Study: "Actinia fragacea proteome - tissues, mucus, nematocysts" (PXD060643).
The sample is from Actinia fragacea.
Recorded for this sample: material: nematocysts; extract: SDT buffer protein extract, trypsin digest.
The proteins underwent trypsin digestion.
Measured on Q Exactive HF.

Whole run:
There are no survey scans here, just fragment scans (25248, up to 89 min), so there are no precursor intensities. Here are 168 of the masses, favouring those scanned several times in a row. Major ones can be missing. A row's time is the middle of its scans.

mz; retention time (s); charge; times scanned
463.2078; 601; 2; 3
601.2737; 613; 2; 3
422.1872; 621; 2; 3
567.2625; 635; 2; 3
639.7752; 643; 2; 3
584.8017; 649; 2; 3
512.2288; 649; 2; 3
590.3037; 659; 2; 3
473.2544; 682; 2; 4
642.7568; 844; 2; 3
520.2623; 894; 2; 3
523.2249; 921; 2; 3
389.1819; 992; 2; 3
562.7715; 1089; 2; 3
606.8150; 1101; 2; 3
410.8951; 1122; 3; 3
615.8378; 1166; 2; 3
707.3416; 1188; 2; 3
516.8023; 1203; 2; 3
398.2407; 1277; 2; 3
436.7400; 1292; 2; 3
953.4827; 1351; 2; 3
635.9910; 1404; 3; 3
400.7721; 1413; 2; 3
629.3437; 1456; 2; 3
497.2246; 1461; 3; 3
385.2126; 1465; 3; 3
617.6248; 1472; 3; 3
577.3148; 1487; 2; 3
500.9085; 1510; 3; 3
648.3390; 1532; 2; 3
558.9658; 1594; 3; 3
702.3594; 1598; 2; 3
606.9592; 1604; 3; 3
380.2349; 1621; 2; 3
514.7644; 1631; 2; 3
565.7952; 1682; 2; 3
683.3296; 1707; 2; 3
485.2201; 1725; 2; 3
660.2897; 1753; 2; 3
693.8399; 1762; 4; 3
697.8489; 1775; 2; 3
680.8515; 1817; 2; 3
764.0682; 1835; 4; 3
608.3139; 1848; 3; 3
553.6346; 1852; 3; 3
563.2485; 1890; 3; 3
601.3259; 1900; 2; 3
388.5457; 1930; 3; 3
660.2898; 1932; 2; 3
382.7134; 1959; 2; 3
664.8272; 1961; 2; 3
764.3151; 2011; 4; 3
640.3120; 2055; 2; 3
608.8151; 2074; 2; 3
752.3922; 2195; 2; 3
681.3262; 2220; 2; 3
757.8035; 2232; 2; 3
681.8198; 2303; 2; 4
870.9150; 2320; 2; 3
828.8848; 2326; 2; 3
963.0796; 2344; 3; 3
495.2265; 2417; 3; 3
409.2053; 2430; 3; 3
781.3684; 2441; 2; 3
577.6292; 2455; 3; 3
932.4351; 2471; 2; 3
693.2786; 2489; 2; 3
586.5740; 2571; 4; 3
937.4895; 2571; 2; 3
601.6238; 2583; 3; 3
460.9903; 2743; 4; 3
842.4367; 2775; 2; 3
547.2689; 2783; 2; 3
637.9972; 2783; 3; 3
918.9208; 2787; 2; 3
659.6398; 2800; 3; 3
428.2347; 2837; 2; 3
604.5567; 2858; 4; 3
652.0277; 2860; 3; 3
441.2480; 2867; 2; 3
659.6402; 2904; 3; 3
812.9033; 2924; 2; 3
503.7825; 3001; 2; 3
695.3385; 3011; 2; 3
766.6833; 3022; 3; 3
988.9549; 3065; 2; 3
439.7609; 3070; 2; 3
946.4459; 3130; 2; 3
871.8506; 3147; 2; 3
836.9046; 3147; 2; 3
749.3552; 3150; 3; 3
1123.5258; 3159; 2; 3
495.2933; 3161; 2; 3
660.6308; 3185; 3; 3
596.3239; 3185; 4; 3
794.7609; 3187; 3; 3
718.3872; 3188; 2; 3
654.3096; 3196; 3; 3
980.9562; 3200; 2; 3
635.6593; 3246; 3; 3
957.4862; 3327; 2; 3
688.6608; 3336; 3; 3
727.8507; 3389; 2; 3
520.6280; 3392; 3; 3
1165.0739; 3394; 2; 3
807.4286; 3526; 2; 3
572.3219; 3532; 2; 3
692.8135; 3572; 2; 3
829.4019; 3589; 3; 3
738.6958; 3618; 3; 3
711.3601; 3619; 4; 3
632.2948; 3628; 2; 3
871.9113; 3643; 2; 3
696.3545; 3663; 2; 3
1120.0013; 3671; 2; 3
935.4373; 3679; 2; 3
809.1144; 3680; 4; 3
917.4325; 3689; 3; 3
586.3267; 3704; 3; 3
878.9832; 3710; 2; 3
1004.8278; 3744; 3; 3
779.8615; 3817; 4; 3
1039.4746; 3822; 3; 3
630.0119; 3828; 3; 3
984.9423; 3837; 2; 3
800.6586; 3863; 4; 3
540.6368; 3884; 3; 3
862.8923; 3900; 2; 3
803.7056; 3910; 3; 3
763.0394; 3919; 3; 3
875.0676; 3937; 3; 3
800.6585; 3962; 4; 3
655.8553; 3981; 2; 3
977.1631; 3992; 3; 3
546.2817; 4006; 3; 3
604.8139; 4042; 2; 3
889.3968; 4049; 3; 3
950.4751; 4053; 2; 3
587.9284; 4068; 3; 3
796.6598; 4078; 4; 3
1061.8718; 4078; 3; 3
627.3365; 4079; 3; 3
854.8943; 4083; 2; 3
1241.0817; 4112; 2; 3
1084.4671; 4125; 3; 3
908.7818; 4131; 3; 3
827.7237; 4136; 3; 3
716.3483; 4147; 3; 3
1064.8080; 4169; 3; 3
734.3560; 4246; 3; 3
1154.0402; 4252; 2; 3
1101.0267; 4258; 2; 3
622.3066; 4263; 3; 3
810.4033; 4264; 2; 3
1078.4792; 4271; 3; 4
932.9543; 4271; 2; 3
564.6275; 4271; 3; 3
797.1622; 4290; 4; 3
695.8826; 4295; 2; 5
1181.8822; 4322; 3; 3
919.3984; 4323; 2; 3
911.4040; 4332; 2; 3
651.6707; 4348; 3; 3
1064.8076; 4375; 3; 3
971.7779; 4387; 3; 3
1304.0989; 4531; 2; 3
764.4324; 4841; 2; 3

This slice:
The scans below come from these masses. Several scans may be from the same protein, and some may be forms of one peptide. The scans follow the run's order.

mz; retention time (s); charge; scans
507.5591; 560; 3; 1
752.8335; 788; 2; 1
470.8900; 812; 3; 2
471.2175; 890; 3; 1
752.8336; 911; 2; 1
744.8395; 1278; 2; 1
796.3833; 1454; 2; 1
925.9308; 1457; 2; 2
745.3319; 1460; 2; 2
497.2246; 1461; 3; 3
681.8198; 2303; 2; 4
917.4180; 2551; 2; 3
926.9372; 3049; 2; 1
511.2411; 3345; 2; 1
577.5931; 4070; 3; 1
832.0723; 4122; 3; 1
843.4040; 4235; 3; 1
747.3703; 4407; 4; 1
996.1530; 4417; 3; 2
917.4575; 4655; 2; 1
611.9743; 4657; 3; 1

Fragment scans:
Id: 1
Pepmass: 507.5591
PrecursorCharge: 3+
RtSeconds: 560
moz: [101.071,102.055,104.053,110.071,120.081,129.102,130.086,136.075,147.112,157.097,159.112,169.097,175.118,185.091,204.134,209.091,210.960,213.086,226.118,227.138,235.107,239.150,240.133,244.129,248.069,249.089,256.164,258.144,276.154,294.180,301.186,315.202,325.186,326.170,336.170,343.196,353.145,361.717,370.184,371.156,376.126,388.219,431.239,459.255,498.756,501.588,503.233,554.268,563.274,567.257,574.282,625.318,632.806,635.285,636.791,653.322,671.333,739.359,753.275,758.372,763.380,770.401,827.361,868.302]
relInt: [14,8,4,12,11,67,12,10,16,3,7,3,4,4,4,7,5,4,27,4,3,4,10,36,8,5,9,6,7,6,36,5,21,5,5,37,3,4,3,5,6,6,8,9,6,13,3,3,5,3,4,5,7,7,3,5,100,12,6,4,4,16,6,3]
Interpretation: M[+15.9949]TM[+15.9949]EGTVNGHHFK [0.99]
Protein: GFP-like non-fluorescent chromoprotein FP595 (LOC116287602, A0A6P8H3W9, Actinia tenebrosa)
Peak labels:
129.102 → y1-H2O+
147.112 → y1+
130.086 → y1-NH3+
739.359 → y6+
110.071 → imm. H
120.081 → imm. F
102.055 → imm. E
431.239 → y3+
294.180 → y2+
498.756 → y9++
625.318 → y5+
249.089 → b2+
563.274 → y10++
104.053 → imm. M
185.091 → b2-CH4SO+
554.268 → y10-H2O++
636.791 → y11++
370.184 → y6++

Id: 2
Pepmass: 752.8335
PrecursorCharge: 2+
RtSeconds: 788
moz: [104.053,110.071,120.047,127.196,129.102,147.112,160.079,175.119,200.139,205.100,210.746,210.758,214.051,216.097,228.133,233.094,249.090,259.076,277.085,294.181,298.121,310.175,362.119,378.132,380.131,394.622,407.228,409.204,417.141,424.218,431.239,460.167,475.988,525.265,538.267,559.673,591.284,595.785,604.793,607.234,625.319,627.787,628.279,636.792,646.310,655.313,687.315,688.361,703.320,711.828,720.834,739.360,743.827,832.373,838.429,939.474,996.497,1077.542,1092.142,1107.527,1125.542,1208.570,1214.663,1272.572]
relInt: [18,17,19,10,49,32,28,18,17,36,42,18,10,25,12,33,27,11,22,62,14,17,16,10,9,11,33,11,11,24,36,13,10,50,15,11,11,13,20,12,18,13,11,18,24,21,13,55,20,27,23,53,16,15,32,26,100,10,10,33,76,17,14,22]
Relative to scan 1, the neutral mass is about 16.00 Da lighter. The peaks in common include scan 1's y1+, y2+, y3+, y5+, y6+ and y11++.
Interpretation: MTM[+15.9949]EGTVNGHHFK [0.90]
Protein: GFP-like non-fluorescent chromoprotein FP595 (LOC116287602, A0A6P8H3W9, Actinia tenebrosa)
Peak labels:
996.497 → y9+
1125.542 → y10+
294.181 → y2+
739.360 → y6+
129.102 → y1-H2O+
431.239 → y3+
205.100 → a2+
1107.527 → y10-H2O+
233.094 → b2+
838.429 → y7+
147.112 → y1+
249.090 → int. TM[+15.9949]
939.474 → y8+
720.834 → prec-CH4SO++
277.085 → int. M[+15.9949]E
1272.572 → y11+
655.313 → y12-CH4SO++
604.793 → y11-CH4SO++
636.792 → y11++
104.053 → imm. M
625.319 → y5+
1208.570 → y11-CH4SO+
110.071 → imm. H
743.827 → prec-H2O++
362.119 → b3-H2O+
627.787 → y11-H2O++
687.315 → y12++
628.279 → y11-NH3++
259.076 → int. M[+15.9949]E-H2O
378.132 → int. TM[+15.9949]E
380.131 → b3+

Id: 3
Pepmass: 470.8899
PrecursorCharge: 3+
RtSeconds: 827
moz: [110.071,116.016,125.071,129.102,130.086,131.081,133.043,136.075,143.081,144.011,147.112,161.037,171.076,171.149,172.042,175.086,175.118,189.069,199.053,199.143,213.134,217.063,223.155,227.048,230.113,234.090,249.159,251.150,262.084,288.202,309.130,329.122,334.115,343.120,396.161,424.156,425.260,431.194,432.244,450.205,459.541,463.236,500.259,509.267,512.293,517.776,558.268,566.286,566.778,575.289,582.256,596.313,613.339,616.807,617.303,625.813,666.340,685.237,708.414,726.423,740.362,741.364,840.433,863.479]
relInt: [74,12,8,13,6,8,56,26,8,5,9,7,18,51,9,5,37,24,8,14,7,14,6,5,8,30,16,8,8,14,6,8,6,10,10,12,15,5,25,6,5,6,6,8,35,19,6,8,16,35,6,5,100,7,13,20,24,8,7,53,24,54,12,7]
Interpretation: C[+57.0215]TDGNHLTSHLR [0.99]
Protein: GFP-like non-fluorescent chromoprotein FP595 (LOC116287602, A0A6P8H3W9, Actinia tenebrosa)
Peak labels:
613.339 → y5+
110.071 → imm. H
133.043 → a1+
726.423 → y6+
175.118 → y1+
512.293 → y4+
575.289 → y10++
234.090 → a2+
432.244 → y7++
625.813 → y11++
517.776 → y9++
566.778 → y10-NH3++
425.260 → y3+
288.202 → y2+
617.303 → y11-NH3++
424.156 → int. DGNH
343.120 → b6++
566.286 → y10-H2O++
262.084 → b2+
251.150 → int. HL
509.267 → y9-NH3++
685.237 → b6+
863.479 → y7+
213.134 → y3++
616.807 → y11-H2O++
708.414 → y6-H2O+
334.115 → b6-H2O++
309.130 → int. GNH
223.155 → int. HL-CO
596.313 → y5-NH3+

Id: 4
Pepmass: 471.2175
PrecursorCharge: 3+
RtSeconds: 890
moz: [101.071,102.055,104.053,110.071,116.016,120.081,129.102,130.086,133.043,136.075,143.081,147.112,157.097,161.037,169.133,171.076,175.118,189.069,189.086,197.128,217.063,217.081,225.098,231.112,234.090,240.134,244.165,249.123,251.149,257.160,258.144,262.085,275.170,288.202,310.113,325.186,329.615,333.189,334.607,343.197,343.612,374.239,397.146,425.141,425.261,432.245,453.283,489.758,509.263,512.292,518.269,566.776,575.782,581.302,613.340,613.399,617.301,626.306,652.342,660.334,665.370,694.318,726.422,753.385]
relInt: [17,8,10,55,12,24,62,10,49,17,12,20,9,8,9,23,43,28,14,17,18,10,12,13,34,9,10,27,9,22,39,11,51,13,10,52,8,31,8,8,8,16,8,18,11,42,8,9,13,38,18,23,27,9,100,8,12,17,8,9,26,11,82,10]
Compared with scan 3, the neutral mass is about 0.98 Da heavier. The peaks in common include scan 3's b2+, y1+, y2+, y3+, y4+, y5+, y6+ and y7++. Shifted by that mass, divided by the ion's charge: scan 3's b6++ to 343.612, y9++ to 518.269, y10++ to 575.782, y11++ to 626.306.
Interpretation: C[+57.0215]TDGN[+0.9840]HLTSHLR [0.99]
Protein: GFP-like non-fluorescent chromoprotein FP595 (LOC116287602, A0A6P8H3W9, Actinia tenebrosa)
Peak labels:
613.340 → y5+
726.422 → y6+
110.071 → imm. H
133.043 → a1+
175.118 → y1+
432.245 → y7++
512.292 → y4+
234.090 → a2+
575.782 → y10++
566.776 → y10-H2O++
171.076 → int. TS-H2O
518.269 → y9++
425.141 → int. DGN[+0.9840]H
626.306 → y11++
189.086 → int. TS
509.263 → y9-H2O++
288.202 → y2+
225.098 → int. SH
617.301 → y11-H2O++
425.261 → y3+
262.085 → b2+
217.081 → int. TD
310.113 → int. GN[+0.9840]H
489.758 → y8++
251.149 → int. HL
343.612 → b6++
334.607 → b6-H2O++

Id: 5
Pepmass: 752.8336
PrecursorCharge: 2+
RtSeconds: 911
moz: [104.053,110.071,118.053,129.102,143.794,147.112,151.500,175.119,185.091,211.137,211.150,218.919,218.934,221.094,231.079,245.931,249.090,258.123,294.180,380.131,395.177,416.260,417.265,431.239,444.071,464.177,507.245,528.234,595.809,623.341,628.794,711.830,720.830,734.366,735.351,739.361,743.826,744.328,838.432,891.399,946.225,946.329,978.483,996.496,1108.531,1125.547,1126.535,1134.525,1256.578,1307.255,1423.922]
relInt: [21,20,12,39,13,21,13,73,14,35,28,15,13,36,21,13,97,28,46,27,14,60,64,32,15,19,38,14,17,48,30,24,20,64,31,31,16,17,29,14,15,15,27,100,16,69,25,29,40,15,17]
Same precursor as scan 2, but 2 min later. A modification may sit on another residue here, which would move the fragments between the two sites. Recurring here: scan 2's b3+, y1+, y2+, y3+, y6+, y7+, y9+ and y10+.
Interpretation: M[+15.9949]TMEGTVNGHHFK [0.99]
Protein: GFP-like non-fluorescent chromoprotein FP595 (LOC116287602, A0A6P8H3W9, Actinia tenebrosa)
Peak labels:
996.496 → y9+
249.090 → b2+
1125.547 → y10+
294.180 → y2+
1256.578 → y11+
129.102 → y1-H2O+
221.094 → a2+
431.239 → y3+
739.361 → y6+
628.794 → y11++
838.432 → y7+
380.131 → b3+
978.483 → y9-H2O+
231.079 → b2-H2O+
147.112 → y1+
104.053 → imm. M
110.071 → imm. H
744.328 → prec-NH3++
743.826 → prec-H2O++
185.091 → b2-CH4SO+

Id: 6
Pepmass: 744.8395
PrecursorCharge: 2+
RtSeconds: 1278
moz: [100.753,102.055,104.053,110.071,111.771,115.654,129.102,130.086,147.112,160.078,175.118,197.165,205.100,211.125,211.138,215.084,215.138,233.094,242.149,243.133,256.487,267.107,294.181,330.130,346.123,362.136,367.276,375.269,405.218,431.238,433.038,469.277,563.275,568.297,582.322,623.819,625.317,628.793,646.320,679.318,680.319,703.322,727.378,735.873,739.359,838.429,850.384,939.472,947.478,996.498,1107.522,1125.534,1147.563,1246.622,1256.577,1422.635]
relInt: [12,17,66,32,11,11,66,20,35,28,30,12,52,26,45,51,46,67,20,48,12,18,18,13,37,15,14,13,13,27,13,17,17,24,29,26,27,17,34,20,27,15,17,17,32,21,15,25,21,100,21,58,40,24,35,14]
Against scan 2, the neutral mass is about 15.99 Da lighter. Shared peaks include scan 2's y2+, y3+, y5+, y6+, y7+, y8+, y9+ and y10+. Moved by the same mass, divided by the ion's charge: that scan's y11+ to 1256.577, y11++ to 628.793, y12++ to 679.318.
Interpretation: MTMEGTVNGHHFK [0.99]
Protein: GFP-like non-fluorescent chromoprotein FP595 (LOC116287602, A0A6P8H3W9, Actinia tenebrosa)
Peak labels:
996.498 → y9+
233.094 → b2+
129.102 → y1-H2O+
104.053 → imm. M
1125.534 → y10+
205.100 → a2+
215.084 → b2-H2O+
346.123 → b3-H2O+
147.112 → y1+
1256.577 → y11+
110.071 → imm. H
739.359 → y6+
625.317 → y5+
431.238 → y3+
939.472 → y8+
568.297 → y4+
838.429 → y7+
1107.522 → y10-H2O+
130.086 → y1-NH3+
679.318 → y12++
294.181 → y2+
563.275 → y10++
102.055 → imm. E
628.793 → y11++
362.136 → int. TME

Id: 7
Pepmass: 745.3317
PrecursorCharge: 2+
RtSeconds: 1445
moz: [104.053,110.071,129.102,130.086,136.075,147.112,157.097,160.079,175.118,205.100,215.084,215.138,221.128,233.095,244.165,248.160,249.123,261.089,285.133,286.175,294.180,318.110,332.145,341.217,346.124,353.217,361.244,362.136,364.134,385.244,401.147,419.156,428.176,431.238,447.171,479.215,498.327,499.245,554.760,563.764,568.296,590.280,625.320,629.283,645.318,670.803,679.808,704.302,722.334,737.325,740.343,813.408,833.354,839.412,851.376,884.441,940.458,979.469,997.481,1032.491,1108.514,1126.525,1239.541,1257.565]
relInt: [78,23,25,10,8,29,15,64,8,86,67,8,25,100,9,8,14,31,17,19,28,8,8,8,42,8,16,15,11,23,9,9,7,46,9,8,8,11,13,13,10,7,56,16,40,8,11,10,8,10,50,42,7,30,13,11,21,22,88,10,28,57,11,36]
Compared with scan 6, the neutral mass is about 0.98 Da heavier. Shared peaks include scan 6's b2+, y1+, y2+, y3+, y4+ and y5+. Shifted by that mass: scan 6's y6+ to 740.343, y7+ to 839.412, y8+ to 940.458, y9+ to 997.481, y10+ to 1126.525.
Interpretation: MTMEGTVN[+0.9840]GHHFK [0.99]
Protein: GFP-like non-fluorescent chromoprotein FP595 (LOC116287602, A0A6P8H3W9, Actinia tenebrosa)
Peak labels:
233.095 → b2+
997.481 → y9+
205.100 → a2+
104.053 → imm. M
215.084 → b2-H2O+
1126.525 → y10+
625.320 → y5+
740.343 → y6+
431.238 → y3+
346.124 → b3-H2O+
1257.565 → y11+
261.089 → int. ME
839.412 → y7+
147.112 → y1+
294.180 → y2+
1108.514 → y10-H2O+
129.102 → y1-H2O+
110.071 → imm. H
979.469 → y9-H2O+
940.458 → y8+
285.133 → int. HF
629.283 → y11++
362.136 → int. TME
563.764 → y10++
554.760 → y10-H2O++
679.808 → y12++
499.245 → y9++
1239.541 → y11-H2O+
364.134 → b3+
130.086 → y1-NH3+
568.296 → y4+
447.171 → int. N[+0.9840]GHH
419.156 → int. TMEG
670.803 → y12-H2O++
318.110 → int. MEG
332.145 → int. GHH
479.215 → int. GHHF

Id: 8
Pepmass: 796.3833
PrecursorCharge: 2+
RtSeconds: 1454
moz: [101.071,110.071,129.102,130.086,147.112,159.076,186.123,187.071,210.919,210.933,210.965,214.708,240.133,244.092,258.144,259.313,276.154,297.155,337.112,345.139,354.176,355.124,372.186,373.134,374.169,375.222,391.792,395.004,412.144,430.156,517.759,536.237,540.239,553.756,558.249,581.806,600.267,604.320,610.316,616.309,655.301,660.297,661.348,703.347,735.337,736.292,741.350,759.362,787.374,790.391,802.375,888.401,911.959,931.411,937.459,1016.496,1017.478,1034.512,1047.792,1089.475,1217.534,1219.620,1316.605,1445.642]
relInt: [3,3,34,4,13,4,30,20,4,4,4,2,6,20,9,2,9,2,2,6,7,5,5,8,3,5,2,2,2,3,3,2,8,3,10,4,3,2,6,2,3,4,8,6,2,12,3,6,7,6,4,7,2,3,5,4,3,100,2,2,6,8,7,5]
Interpretation: GEGEGKPFEGTQVEK [0.99]
Protein: a variant or close relative of GFP-like non-fluorescent chromoprotein FP595 (LOC116287602, A0A6P8H3W9, Actinia tenebrosa)
Peak labels:
1034.512 → y9+
129.102 → y1-H2O+
186.123 → int. GK
244.092 → b3+
187.071 → b2+
147.112 → y1+
558.249 → b6+
258.144 → y2-H2O+
276.154 → y2+
661.348 → y6+
540.239 → b6-H2O+
1219.620 → y11+
373.134 → b4+
1316.605 → b13+
787.374 → prec-H2O++
1217.534 → b12+
610.316 → y11++
703.347 → y13++
759.362 → y14-NH3++
790.391 → y7+
345.139 → a4+
1445.642 → b14+
937.459 → y8+
375.222 → y3+
355.124 → b4-H2O+
372.186 → int. GEGK
1016.496 → y9-H2O+
130.086 → y1-NH3+
581.806 → y10++
660.297 → int. PFEGTQ
802.375 → b8+
159.076 → a2+
931.411 → b9+
517.759 → y9++
1017.478 → y9-NH3+
430.156 → b5+
655.301 → b7+
600.267 → b12-H2O++
101.071 → imm. Q
374.169 → int. PFE
1089.475 → b11+
536.237 → b11-H2O++
412.144 → b5-H2O+

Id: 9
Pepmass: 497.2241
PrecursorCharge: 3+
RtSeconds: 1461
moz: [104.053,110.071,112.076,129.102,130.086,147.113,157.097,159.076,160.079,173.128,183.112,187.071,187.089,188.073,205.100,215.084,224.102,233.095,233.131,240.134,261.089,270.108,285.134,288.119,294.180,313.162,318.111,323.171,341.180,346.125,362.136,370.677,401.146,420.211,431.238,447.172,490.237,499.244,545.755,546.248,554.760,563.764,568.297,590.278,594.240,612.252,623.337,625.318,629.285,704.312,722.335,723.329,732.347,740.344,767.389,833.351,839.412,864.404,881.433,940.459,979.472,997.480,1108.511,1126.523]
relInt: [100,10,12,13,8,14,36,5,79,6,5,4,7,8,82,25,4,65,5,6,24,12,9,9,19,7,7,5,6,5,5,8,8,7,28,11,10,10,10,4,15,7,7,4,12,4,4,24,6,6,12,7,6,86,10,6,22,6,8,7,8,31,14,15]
The same neutral mass as scan 7, in a different charge state and at about the same time. Shared peaks include scan 7's y6+, y7+, y8+, y9+, y9++, y10+, y10++ and y11++.
Interpretation: MTMEGTVN[+0.9840]GHHFK [0.99]
Protein: GFP-like non-fluorescent chromoprotein FP595 (LOC116287602, A0A6P8H3W9, Actinia tenebrosa)
Peak labels:
104.053 → imm. M
740.344 → y6+
205.100 → a2+
233.095 → b2+
997.480 → y9+
431.238 → y3+
215.084 → b2-H2O+
261.089 → int. ME
625.318 → y5+
839.412 → y7+
294.180 → y2+
1126.523 → y10+
554.760 → y10-H2O++
147.113 → y1+
1108.511 → y10-H2O+
129.102 → y1-H2O+
270.108 → int. EGT-H2O
447.172 → int. N[+0.9840]GHH
490.237 → y9-H2O++
110.071 → imm. H
499.244 → y9++
285.134 → int. HF
288.119 → int. EGT
370.677 → y6++
979.472 → y9-H2O+
130.086 → y1-NH3+
568.297 → y4+
940.459 → y8+
313.162 → y5++
420.211 → y7++
318.111 → int. MEG
563.764 → y10++
629.285 → y11++
159.076 → int. GT
362.136 → int. TME
346.125 → b3-H2O+
187.071 → int. EG

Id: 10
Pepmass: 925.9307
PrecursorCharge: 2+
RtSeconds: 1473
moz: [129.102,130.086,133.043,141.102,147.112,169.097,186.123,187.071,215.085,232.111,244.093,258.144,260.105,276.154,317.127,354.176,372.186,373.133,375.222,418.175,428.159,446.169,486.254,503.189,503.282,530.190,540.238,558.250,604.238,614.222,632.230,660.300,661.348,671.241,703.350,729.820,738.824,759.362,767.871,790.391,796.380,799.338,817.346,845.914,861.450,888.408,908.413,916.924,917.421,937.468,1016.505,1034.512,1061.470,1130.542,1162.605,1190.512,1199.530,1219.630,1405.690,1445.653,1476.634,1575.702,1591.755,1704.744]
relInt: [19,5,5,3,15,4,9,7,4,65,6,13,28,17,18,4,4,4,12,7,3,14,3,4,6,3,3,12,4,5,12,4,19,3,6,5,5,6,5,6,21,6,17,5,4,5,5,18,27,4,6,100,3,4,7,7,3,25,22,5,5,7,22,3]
Relative to scan 8, this peptide measures about 259.09 Da heavier. Shared peaks include scan 8's y2+, y3+, y6+, y7+, y8+, y9+, y11+ and y13++. Moved by the same mass: that scan's b2+ to 446.169 (b4+ here), b3+ to 503.189 (b5+ here), b4+ to 632.230 (b6+ here), b6+ to 817.346 (b8+ here), b8+ to 1061.470 (b10+ here).
Interpretation: C[+57.0215]VGEGEGKPFEGTQVEK [0.99]
Protein: a variant or close relative of GFP-like non-fluorescent chromoprotein FP595 (LOC116287602, A0A6P8H3W9, Actinia tenebrosa)
Peak labels:
1034.512 → y9+
232.111 → a2+
260.105 → b2+
917.421 → prec-NH3++
1219.630 → y11+
1405.690 → y13+
1591.755 → y15+
796.380 → y15++
129.102 → y1-H2O+
661.348 → y6+
317.127 → b3+
916.924 → prec-H2O++
276.154 → y2+
817.346 → b8+
147.112 → y1+
446.169 → b4+
258.144 → y2-H2O+
632.230 → b6+
375.222 → y3+
186.123 → int. GK
418.175 → a4+
1190.512 → b11+
1575.702 → b15+
1162.605 → y10+
187.071 → int. GE
1016.505 → y9-H2O+
790.391 → y7+
759.362 → y14-NH3++
799.338 → b8-H2O+
703.350 → y13++
503.282 → y4+
244.093 → int. GEG
130.086 → y1-NH3+
1476.634 → b14+
614.222 → b6-H2O+
729.820 → b14-H2O++
845.914 → y16++
738.824 → b14++
133.043 → a1+
767.871 → y14++
503.189 → b5+
372.186 → int. GEGK
660.300 → int. PFEGTQ
604.238 → a6+
937.468 → y8+
373.133 → int. GEGE
671.241 → b7-H2O+
1704.744 → b16+
486.254 → y4-NH3+
1061.470 → b10+
428.159 → b4-H2O+

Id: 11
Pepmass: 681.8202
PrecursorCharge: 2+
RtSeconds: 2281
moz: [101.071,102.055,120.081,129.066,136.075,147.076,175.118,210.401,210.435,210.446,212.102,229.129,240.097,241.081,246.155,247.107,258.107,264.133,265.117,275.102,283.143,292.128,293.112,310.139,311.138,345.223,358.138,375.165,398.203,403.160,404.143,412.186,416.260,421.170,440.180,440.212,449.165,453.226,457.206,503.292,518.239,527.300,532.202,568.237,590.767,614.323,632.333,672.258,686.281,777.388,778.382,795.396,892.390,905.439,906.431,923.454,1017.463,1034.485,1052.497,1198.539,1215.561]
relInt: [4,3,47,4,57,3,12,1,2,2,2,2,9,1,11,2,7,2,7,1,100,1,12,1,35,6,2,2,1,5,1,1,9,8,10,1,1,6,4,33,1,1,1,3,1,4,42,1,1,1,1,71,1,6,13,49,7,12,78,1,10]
Interpretation: FYEQYESAVAR [0.99]
Protein: GFP-like non-fluorescent chromoprotein FP595 (LOC116287602, A0A6P8H3W9, Actinia tenebrosa)
Peak labels:
283.143 → a2+
1052.497 → y9+
795.396 → y7+
136.075 → imm. Y
923.454 → y8+
120.081 → imm. F
632.333 → y6+
311.138 → b2+
503.292 → y5+
906.431 → y8-NH3+
293.112 → int. YE
1034.485 → y9-H2O+
175.118 → y1+
246.155 → y2+
1215.561 → y10+
440.180 → b3+
240.097 → int. EQ-H2O
416.260 → y4+
421.170 → int. YEQ
265.117 → int. YE-CO
258.107 → int. EQ
345.223 → y3+
453.226 → y8-H2O++
905.439 → y8-H2O+
403.160 → int. YEQ-H2O
614.323 → y6-H2O+
101.071 → imm. Q
568.237 → b4+
102.055 → imm. E
229.129 → y2-NH3+
264.133 → int. QY-CO
1198.539 → y10-NH3+
275.102 → int. YE-H2O
292.128 → int. QY
412.186 → a3+
777.388 → y7-H2O+
398.203 → y7++
518.239 → y9-NH3++

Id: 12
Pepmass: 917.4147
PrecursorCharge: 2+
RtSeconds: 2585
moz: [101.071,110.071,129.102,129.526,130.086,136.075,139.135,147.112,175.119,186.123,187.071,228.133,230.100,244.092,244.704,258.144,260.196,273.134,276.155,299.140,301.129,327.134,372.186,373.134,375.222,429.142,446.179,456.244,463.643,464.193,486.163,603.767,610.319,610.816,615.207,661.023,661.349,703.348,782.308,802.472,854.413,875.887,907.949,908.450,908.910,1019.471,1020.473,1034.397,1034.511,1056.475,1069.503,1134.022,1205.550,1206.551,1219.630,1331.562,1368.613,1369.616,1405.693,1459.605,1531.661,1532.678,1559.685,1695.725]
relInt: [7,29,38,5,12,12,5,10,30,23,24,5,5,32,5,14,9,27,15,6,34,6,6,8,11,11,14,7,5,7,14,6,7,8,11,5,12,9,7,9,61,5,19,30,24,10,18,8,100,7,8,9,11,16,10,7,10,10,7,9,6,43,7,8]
Compared with scan 10, the neutral mass is about 17.03 Da lighter. Shared peaks include scan 10's y1+, y2+, y3+, y6+, y9+, y11+, y13+ and y13++. Shifted by that mass: that scan's b4+ to 429.142, b5+ to 486.163, b6+ to 615.207, b14+ to 1459.605.
Interpretation: C[+39.9949]VGEGEGKPFEGTQVEK [0.70]
Protein: a variant or close relative of GFP-like non-fluorescent chromoprotein FP595 (LOC116287602, A0A6P8H3W9, Actinia tenebrosa), if the peptide is right
Peak labels:
1034.511 → y9+
129.102 → y1-H2O+
244.092 → int. GEG
908.910 → prec-NH3++
276.155 → y2+
486.163 → b5+
258.144 → y2-H2O+
130.086 → y1-NH3+
661.349 → y6+
375.222 → y3+
615.207 → b6+
429.142 → b4+
1219.630 → y11+
147.112 → y1+
703.348 → y13++
1459.605 → b14+
610.816 → y11++ isotope
373.134 → int. GEGE
1331.562 → b13+
610.319 → y11++
101.071 → imm. Q
782.308 → b8-H2O+
1405.693 → y13+
372.186 → int. GEGK

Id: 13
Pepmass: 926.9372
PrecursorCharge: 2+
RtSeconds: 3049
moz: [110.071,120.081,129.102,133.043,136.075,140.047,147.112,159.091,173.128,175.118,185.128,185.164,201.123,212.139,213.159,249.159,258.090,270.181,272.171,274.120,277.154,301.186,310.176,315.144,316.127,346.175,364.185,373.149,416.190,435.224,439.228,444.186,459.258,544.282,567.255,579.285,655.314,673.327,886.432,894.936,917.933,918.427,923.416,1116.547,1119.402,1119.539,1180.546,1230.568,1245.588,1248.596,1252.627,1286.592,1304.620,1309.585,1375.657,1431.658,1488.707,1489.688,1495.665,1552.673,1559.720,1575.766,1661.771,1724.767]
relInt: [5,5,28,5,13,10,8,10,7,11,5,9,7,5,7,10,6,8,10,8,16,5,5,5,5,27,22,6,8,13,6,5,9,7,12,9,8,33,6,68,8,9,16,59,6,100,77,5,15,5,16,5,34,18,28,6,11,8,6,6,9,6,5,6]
Interpretation: KTAGWEPC[+57.0215]VEM[+15.9949]LYPR [0.99]
Protein: GFP-like non-fluorescent chromoprotein FP595 (LOC116287602, A0A6P8H3W9, Actinia tenebrosa)
Peak labels:
1180.546 → y9+
894.936 → prec-CH4SO++
1116.547 → y9-CH4SO+
673.327 → b6+
1309.585 → y10+
1245.588 → y10-CH4SO+
136.075 → imm. Y
175.118 → y1+
159.091 → imm. W
272.171 → y2+
918.427 → prec-NH3++
1559.720 → y13-CH4SO+
655.314 → b6-H2O+
416.190 → int. TAGW
917.933 → prec-H2O++
544.282 → b5+
1724.767 → y14+
1495.665 → y11+
1552.673 → y12+
373.149 → int. GWE
1431.658 → y11-CH4SO+
315.144 → int. AGW
133.043 → imm. C(cam)
301.186 → b3+
444.186 → int. AGWE
212.139 → b2-H2O+
Apparently also in the isolation window: IYSIAGQPVTQDEFQR (2+), giving b2+ 277.154, b3+ 364.185, y4+ 579.285, y7+ 923.416, y9+ 1119.539, y11+ 1304.620, y12+ 1375.657, y14+ 1575.766

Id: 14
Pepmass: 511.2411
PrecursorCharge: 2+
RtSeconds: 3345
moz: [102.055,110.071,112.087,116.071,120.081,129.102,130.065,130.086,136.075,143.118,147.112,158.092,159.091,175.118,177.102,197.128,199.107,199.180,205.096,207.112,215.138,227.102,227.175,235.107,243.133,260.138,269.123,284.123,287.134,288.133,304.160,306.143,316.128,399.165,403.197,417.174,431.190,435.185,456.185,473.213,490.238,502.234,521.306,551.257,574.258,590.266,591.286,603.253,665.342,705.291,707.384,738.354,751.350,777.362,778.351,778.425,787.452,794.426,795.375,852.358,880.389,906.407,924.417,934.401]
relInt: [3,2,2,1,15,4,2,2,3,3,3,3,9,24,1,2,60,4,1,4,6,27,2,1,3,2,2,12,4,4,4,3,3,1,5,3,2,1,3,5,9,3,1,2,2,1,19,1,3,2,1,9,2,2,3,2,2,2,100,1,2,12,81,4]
Interpretation: PEGFTWER [0.99]
Protein: GFP-like non-fluorescent chromoprotein FP595 (LOC116287602, A0A6P8H3W9, Actinia tenebrosa)
Peak labels:
795.375 → y6+
924.417 → y7+
199.107 → a2+
227.102 → b2+
175.118 → y1+
591.286 → y4+
120.081 → imm. F
906.407 → y7-H2O+
284.123 → b3+
738.354 → y5+
159.091 → imm. W
490.238 → y3+
403.197 → a4+
473.213 → y3-NH3+
288.133 → int. TW
287.134 → y2-NH3+
304.160 → y2+
316.128 → int. WE
102.055 → imm. E
417.174 → int. TWE
306.143 → int. GFT
502.234 → prec-H2O++
158.092 → y1-NH3+
778.351 → y6-NH3+
777.362 → y6-H2O+
260.138 → int. TW-CO
112.087 → imm. R-NH3
574.258 → y4-NH3+
431.190 → b4+
435.185 → int. EGFT
177.102 → int. GF-CO
399.165 → int. TWE-H2O
205.096 → int. GF

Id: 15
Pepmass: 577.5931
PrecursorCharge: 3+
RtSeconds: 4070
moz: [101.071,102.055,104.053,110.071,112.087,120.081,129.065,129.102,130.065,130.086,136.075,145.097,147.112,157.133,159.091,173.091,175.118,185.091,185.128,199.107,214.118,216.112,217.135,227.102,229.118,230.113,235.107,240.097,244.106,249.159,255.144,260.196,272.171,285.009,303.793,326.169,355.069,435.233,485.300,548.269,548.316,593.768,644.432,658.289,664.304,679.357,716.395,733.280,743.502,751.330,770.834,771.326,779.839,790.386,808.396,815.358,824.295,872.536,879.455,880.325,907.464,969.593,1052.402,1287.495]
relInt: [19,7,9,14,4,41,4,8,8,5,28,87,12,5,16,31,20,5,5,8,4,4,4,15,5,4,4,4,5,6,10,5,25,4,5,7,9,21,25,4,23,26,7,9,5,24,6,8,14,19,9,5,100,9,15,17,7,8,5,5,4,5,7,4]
Interpretation: TAGWEPC[+57.0215]VEMLYPR plus a sodium ion in place of a proton (+21.982 Da), site not determined [0.90]
Protein: GFP-like non-fluorescent chromoprotein FP595 (LOC116287602, A0A6P8H3W9, Actinia tenebrosa)
Peak labels:
779.839 → y12++
145.097 → a2+
173.091 → b2+
136.075 → imm. Y
272.171 → y2+
679.357 → y5+
548.316 → y4+
435.233 → y3+
175.118 → y1+
101.071 → int. AG-CO
751.330 → y11++
815.358 → y13++
159.091 → imm. W
808.396 → y6+
255.144 → y2-NH3+
770.834 → y12-H2O++
790.386 → y6-H2O+
104.053 → imm. M
658.289 → y10++
102.055 → imm. E
824.295 → b7+
1052.402 → b9+
229.118 → int. VE
244.106 → int. GW
771.326 → y12-NH3++
907.464 → y7+
112.087 → imm. R-NH3
216.112 → int. GW-CO
230.113 → b3+
129.065 → int. AG

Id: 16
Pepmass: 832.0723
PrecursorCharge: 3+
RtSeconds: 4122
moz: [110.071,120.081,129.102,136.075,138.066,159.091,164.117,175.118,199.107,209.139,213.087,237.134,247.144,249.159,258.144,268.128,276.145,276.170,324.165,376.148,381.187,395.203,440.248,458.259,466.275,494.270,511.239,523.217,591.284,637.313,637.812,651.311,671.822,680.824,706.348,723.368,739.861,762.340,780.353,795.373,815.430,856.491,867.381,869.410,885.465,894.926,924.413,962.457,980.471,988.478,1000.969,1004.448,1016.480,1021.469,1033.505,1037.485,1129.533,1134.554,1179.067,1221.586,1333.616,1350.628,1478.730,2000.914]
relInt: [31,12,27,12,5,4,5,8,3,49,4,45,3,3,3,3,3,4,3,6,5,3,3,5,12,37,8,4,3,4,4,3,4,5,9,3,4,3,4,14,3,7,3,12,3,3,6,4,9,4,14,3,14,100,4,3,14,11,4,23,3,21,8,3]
Interpretation: no peptide assigned

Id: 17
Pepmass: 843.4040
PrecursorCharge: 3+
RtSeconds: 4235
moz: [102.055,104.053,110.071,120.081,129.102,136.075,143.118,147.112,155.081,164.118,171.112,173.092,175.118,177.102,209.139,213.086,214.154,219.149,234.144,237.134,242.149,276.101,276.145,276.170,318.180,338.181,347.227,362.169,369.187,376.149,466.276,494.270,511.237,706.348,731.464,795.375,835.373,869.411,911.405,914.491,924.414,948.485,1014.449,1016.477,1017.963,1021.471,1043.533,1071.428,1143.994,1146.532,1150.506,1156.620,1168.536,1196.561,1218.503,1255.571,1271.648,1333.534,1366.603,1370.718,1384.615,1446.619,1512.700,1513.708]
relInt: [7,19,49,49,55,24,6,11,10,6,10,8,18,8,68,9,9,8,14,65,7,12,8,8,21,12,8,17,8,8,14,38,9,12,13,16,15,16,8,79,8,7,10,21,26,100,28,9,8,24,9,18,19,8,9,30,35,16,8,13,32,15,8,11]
Relative to scan 14, this peptide measures about 1506.72 Da heavier. Shared peaks include that scan's y1+, y6+ and y7+.
Interpretation: HVSGIPDYFKESFPEGFTWER [0.99]
Protein: GFP-like non-fluorescent chromoprotein FP595 (LOC116287602, A0A6P8H3W9, Actinia tenebrosa)
Peak labels:
1021.471 → y8+
209.139 → a2+
237.134 → b2+
120.081 → imm. F
110.071 → imm. H
494.270 → b5+
1384.615 → y11+
1255.571 → y10+
1017.963 → y16++
1146.532 → y19++
136.075 → imm. Y
1016.477 → b9+
1168.536 → y9+
175.118 → y1+
869.411 → b8+
795.375 → y6+
466.276 → a5+
706.348 → b7+
1513.708 → y12+ isotope
171.112 → int. GI
511.237 → y8++
213.086 → int. PD
276.170 → int. FK
924.414 → y7+
1366.603 → y11-H2O+
376.149 → int. PDY
1512.700 → y12+
102.055 → imm. E
143.118 → int. GI-CO

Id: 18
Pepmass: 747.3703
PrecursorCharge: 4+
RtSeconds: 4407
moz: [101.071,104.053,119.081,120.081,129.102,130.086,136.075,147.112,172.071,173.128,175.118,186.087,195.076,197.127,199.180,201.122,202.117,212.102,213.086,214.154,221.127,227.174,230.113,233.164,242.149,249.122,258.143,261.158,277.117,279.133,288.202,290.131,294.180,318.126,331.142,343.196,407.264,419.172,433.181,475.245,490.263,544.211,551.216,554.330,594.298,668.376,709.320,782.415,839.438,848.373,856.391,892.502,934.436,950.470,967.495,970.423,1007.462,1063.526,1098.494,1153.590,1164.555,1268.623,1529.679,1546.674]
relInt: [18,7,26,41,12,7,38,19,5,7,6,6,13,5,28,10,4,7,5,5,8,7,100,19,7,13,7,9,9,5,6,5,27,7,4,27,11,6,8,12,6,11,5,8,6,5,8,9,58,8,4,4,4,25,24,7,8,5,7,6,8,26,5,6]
Interpretation: TQIFEDGGYLTIHQDTSLQGNNFIFK [0.90]
Protein: GFP-like non-fluorescent chromoprotein FP595 (LOC116287602, A0A6P8H3W9, Actinia tenebrosa)
Peak labels:
230.113 → b2+
839.438 → y7+
120.081 → imm. F
136.075 → imm. Y
294.180 → y2+
343.196 → b3+
950.470 → y8-NH3+
967.495 → y8+
147.112 → y1+
233.164 → int. IF-CO
101.071 → imm. Q
249.122 → int. FE-CO
129.102 → y1-H2O+
407.264 → y3+
201.122 → int. SL
277.117 → int. FE
782.415 → y6+
261.158 → int. IF
433.181 → int. GNNF
848.373 → b8+
554.330 → y4+
242.149 → int. QI
173.128 → int. SL-CO
212.102 → b2-H2O+
130.086 → y1-NH3+
186.087 → int. QG
490.263 → b4+
172.071 → int. GN
213.086 → b2-NH3+
668.376 → y5+
214.154 → int. QI-CO
202.117 → a2+

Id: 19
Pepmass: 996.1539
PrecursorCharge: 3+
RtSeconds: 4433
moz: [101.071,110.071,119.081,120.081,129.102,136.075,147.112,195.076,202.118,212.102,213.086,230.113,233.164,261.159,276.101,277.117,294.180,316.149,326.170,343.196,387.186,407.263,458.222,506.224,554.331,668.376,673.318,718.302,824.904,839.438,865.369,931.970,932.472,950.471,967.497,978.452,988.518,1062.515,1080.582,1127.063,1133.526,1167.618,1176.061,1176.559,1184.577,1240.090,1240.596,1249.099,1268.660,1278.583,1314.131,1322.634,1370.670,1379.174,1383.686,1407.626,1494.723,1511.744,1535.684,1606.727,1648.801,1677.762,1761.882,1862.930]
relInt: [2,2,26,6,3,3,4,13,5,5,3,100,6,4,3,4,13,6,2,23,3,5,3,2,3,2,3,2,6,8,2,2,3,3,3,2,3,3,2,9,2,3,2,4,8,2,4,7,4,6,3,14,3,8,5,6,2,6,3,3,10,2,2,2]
Same neutral mass as scan 18, at another charge and at about the same time. Recurring here: scan 18's b3+, y1+, y2+, y3+, y4+, y5+, y7+ and y8+.
Interpretation: TQIFEDGGYLTIHQDTSLQGNNFIFK [0.99]
Protein: GFP-like non-fluorescent chromoprotein FP595 (LOC116287602, A0A6P8H3W9, Actinia tenebrosa)
Peak labels:
230.113 → b2+
343.196 → b3+
1322.634 → y23++
294.180 → y2+
1648.801 → y14+
1127.063 → y20++
1379.174 → y24++
839.438 → y7+
1184.577 → y21++
1249.099 → y22++
120.081 → imm. F
233.164 → int. IF-CO
824.904 → y14++
1511.744 → y13+
407.263 → y3+
202.118 → a2+
212.102 → b2-H2O+
1383.686 → y12+
261.159 → int. IF
147.112 → y1+
1268.660 → y11+
1240.596 → y22-NH3++
277.117 → int. FE
1176.559 → y21-NH3++ isotope
967.497 → y8+
932.472 → y16++ isotope
129.102 → y1-H2O+
1167.618 → y10+
213.086 → b2-NH3+
1370.670 → y24-NH3++
136.075 → imm. Y
1314.131 → y23-NH3++
554.331 → y4+
988.518 → y17++
950.471 → y8-NH3+
931.970 → y16++
668.376 → y5+
1494.723 → y13-NH3+
101.071 → imm. Q
1080.582 → y9+
1240.090 → y22-H2O++
1761.882 → y15+
1176.061 → y21-NH3++
1862.930 → y16+
326.170 → b3-NH3+
110.071 → imm. H

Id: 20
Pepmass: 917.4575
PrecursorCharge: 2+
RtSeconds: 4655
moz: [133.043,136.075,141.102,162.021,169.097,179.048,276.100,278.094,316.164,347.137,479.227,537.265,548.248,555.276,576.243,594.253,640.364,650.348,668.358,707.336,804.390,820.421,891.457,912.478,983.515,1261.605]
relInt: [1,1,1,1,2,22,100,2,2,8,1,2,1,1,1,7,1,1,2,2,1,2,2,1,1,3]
Interpretation: ITEGGPLPFAYDILAPC[+57.0215] [0.99]
Protein: GFP-like non-fluorescent chromoprotein FP595 (LOC116287602, A0A6P8H3W9, Actinia tenebrosa)
Peak labels:
276.100 → y2+
179.048 → y1+
347.137 → y3+
594.253 → int. PFAYD
1261.605 → b12+
316.164 → int. PFA
707.336 → int. PFAYDI
668.358 → b7+
537.265 → b6-H2O+
169.097 → int. AP
479.227 → int. PFAY
650.348 → b7-H2O+
555.276 → b6+
983.515 → b10+
640.364 → a7+
141.102 → int. AP-CO
912.478 → b9+
136.075 → imm. Y
133.043 → imm. C(cam)

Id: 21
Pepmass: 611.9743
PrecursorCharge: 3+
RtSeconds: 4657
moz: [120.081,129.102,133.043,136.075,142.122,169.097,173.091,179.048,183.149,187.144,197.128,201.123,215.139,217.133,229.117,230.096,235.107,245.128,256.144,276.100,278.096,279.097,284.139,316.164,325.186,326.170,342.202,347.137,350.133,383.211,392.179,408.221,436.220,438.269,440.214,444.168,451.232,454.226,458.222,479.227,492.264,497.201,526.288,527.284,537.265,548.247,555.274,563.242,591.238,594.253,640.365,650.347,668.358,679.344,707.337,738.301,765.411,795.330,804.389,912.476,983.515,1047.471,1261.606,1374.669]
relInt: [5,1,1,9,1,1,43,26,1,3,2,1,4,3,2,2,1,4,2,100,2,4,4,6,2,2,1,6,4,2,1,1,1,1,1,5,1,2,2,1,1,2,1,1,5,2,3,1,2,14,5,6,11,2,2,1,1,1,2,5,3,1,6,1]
The same neutral mass as scan 20, at another charge and at about the same time. Shared peaks include that scan's b6+, b7+, b9+, b10+, b12+, y1+, y2+ and y3+.
Interpretation: ITEGGPLPFAYDILAPC[+57.0215] [0.99]
Protein: GFP-like non-fluorescent chromoprotein FP595 (LOC116287602, A0A6P8H3W9, Actinia tenebrosa)
Peak labels:
276.100 → y2+
179.048 → y1+
594.253 → int. PFAYD
668.358 → b7+
136.075 → imm. Y
1261.606 → b12+
650.347 → b7-H2O+
316.164 → int. PFA
347.137 → y3+
912.476 → b9+
537.265 → b6-H2O+
120.081 → imm. F
640.365 → a7+
279.097 → int. YD
350.133 → int. AYD
215.139 → b2+
245.128 → int. PF
555.274 → b6+
217.133 → int. PF-CO
983.515 → b10+
187.144 → a2+
229.117 → int. DI
458.222 → b5+
325.186 → int. GGPL
497.201 → int. FAYD
326.170 → b3-H2O+
197.128 → b2-H2O+
707.337 → int. PFAYDI
201.123 → int. DI-CO
765.411 → b8+
342.202 → int. DIL
479.227 → int. PFAY
133.043 → imm. C(cam)
440.214 → b5-H2O+
392.179 → int. YDI
235.107 → int. AY
169.097 → int. AP

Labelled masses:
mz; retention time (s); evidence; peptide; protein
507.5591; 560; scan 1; M[+15.9949]TM[+15.9949]EGTVNGHHFK; GFP-like non-fluorescent chromoprotein FP595 (A0A6P8H3W9)
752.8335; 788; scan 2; MTM[+15.9949]EGTVNGHHFK; GFP-like non-fluorescent chromoprotein FP595 (A0A6P8H3W9)
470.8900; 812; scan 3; C[+57.0215]TDGNHLTSHLR; GFP-like non-fluorescent chromoprotein FP595 (A0A6P8H3W9)
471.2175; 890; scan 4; C[+57.0215]TDGN[+0.9840]HLTSHLR; GFP-like non-fluorescent chromoprotein FP595 (A0A6P8H3W9)
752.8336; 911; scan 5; M[+15.9949]TMEGTVNGHHFK; GFP-like non-fluorescent chromoprotein FP595 (A0A6P8H3W9)
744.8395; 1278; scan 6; MTMEGTVNGHHFK; GFP-like non-fluorescent chromoprotein FP595 (A0A6P8H3W9)
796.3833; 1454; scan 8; GEGEGKPFEGTQVEK; a variant or close relative of GFP-like non-fluorescent chromoprotein FP595 (A0A6P8H3W9)
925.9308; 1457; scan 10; C[+57.0215]VGEGEGKPFEGTQVEK; a variant or close relative of GFP-like non-fluorescent chromoprotein FP595 (A0A6P8H3W9)
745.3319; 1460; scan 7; MTMEGTVN[+0.9840]GHHFK; GFP-like non-fluorescent chromoprotein FP595 (A0A6P8H3W9)
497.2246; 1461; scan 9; MTMEGTVN[+0.9840]GHHFK; GFP-like non-fluorescent chromoprotein FP595 (A0A6P8H3W9)
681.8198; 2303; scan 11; FYEQYESAVAR; GFP-like non-fluorescent chromoprotein FP595 (A0A6P8H3W9)
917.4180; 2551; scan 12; C[+39.9949]VGEGEGKPFEGTQVEK (uncertain); a variant or close relative of GFP-like non-fluorescent chromoprotein FP595 (A0A6P8H3W9), if the peptide is right
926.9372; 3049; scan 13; KTAGWEPC[+57.0215]VEM[+15.9949]LYPR; GFP-like non-fluorescent chromoprotein FP595 (A0A6P8H3W9)
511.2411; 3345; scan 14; PEGFTWER; GFP-like non-fluorescent chromoprotein FP595 (A0A6P8H3W9)
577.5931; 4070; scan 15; TAGWEPC[+57.0215]VEMLYPR plus a sodium ion in place of a proton (+21.982 Da), site not determined; GFP-like non-fluorescent chromoprotein FP595 (A0A6P8H3W9)
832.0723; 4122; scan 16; unassigned; -
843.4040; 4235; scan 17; HVSGIPDYFKESFPEGFTWER; GFP-like non-fluorescent chromoprotein FP595 (A0A6P8H3W9)
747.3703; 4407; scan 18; TQIFEDGGYLTIHQDTSLQGNNFIFK; GFP-like non-fluorescent chromoprotein FP595 (A0A6P8H3W9)
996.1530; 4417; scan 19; TQIFEDGGYLTIHQDTSLQGNNFIFK; GFP-like non-fluorescent chromoprotein FP595 (A0A6P8H3W9)
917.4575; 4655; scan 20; ITEGGPLPFAYDILAPC[+57.0215]; GFP-like non-fluorescent chromoprotein FP595 (A0A6P8H3W9)
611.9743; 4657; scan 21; ITEGGPLPFAYDILAPC[+57.0215]; GFP-like non-fluorescent chromoprotein FP595 (A0A6P8H3W9)

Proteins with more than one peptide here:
- Scans 1, 2, 3, 4, 5, 6, 7, 8, 9, 10, 11, 13, 14, 15, 17, 18, 19, 20 and 21: 11 peptides of GFP-like non-fluorescent chromoprotein FP595 (LOC116287602, A0A6P8H3W9, Actinia tenebrosa) or of its close relatives. Scan 12 may belong here too.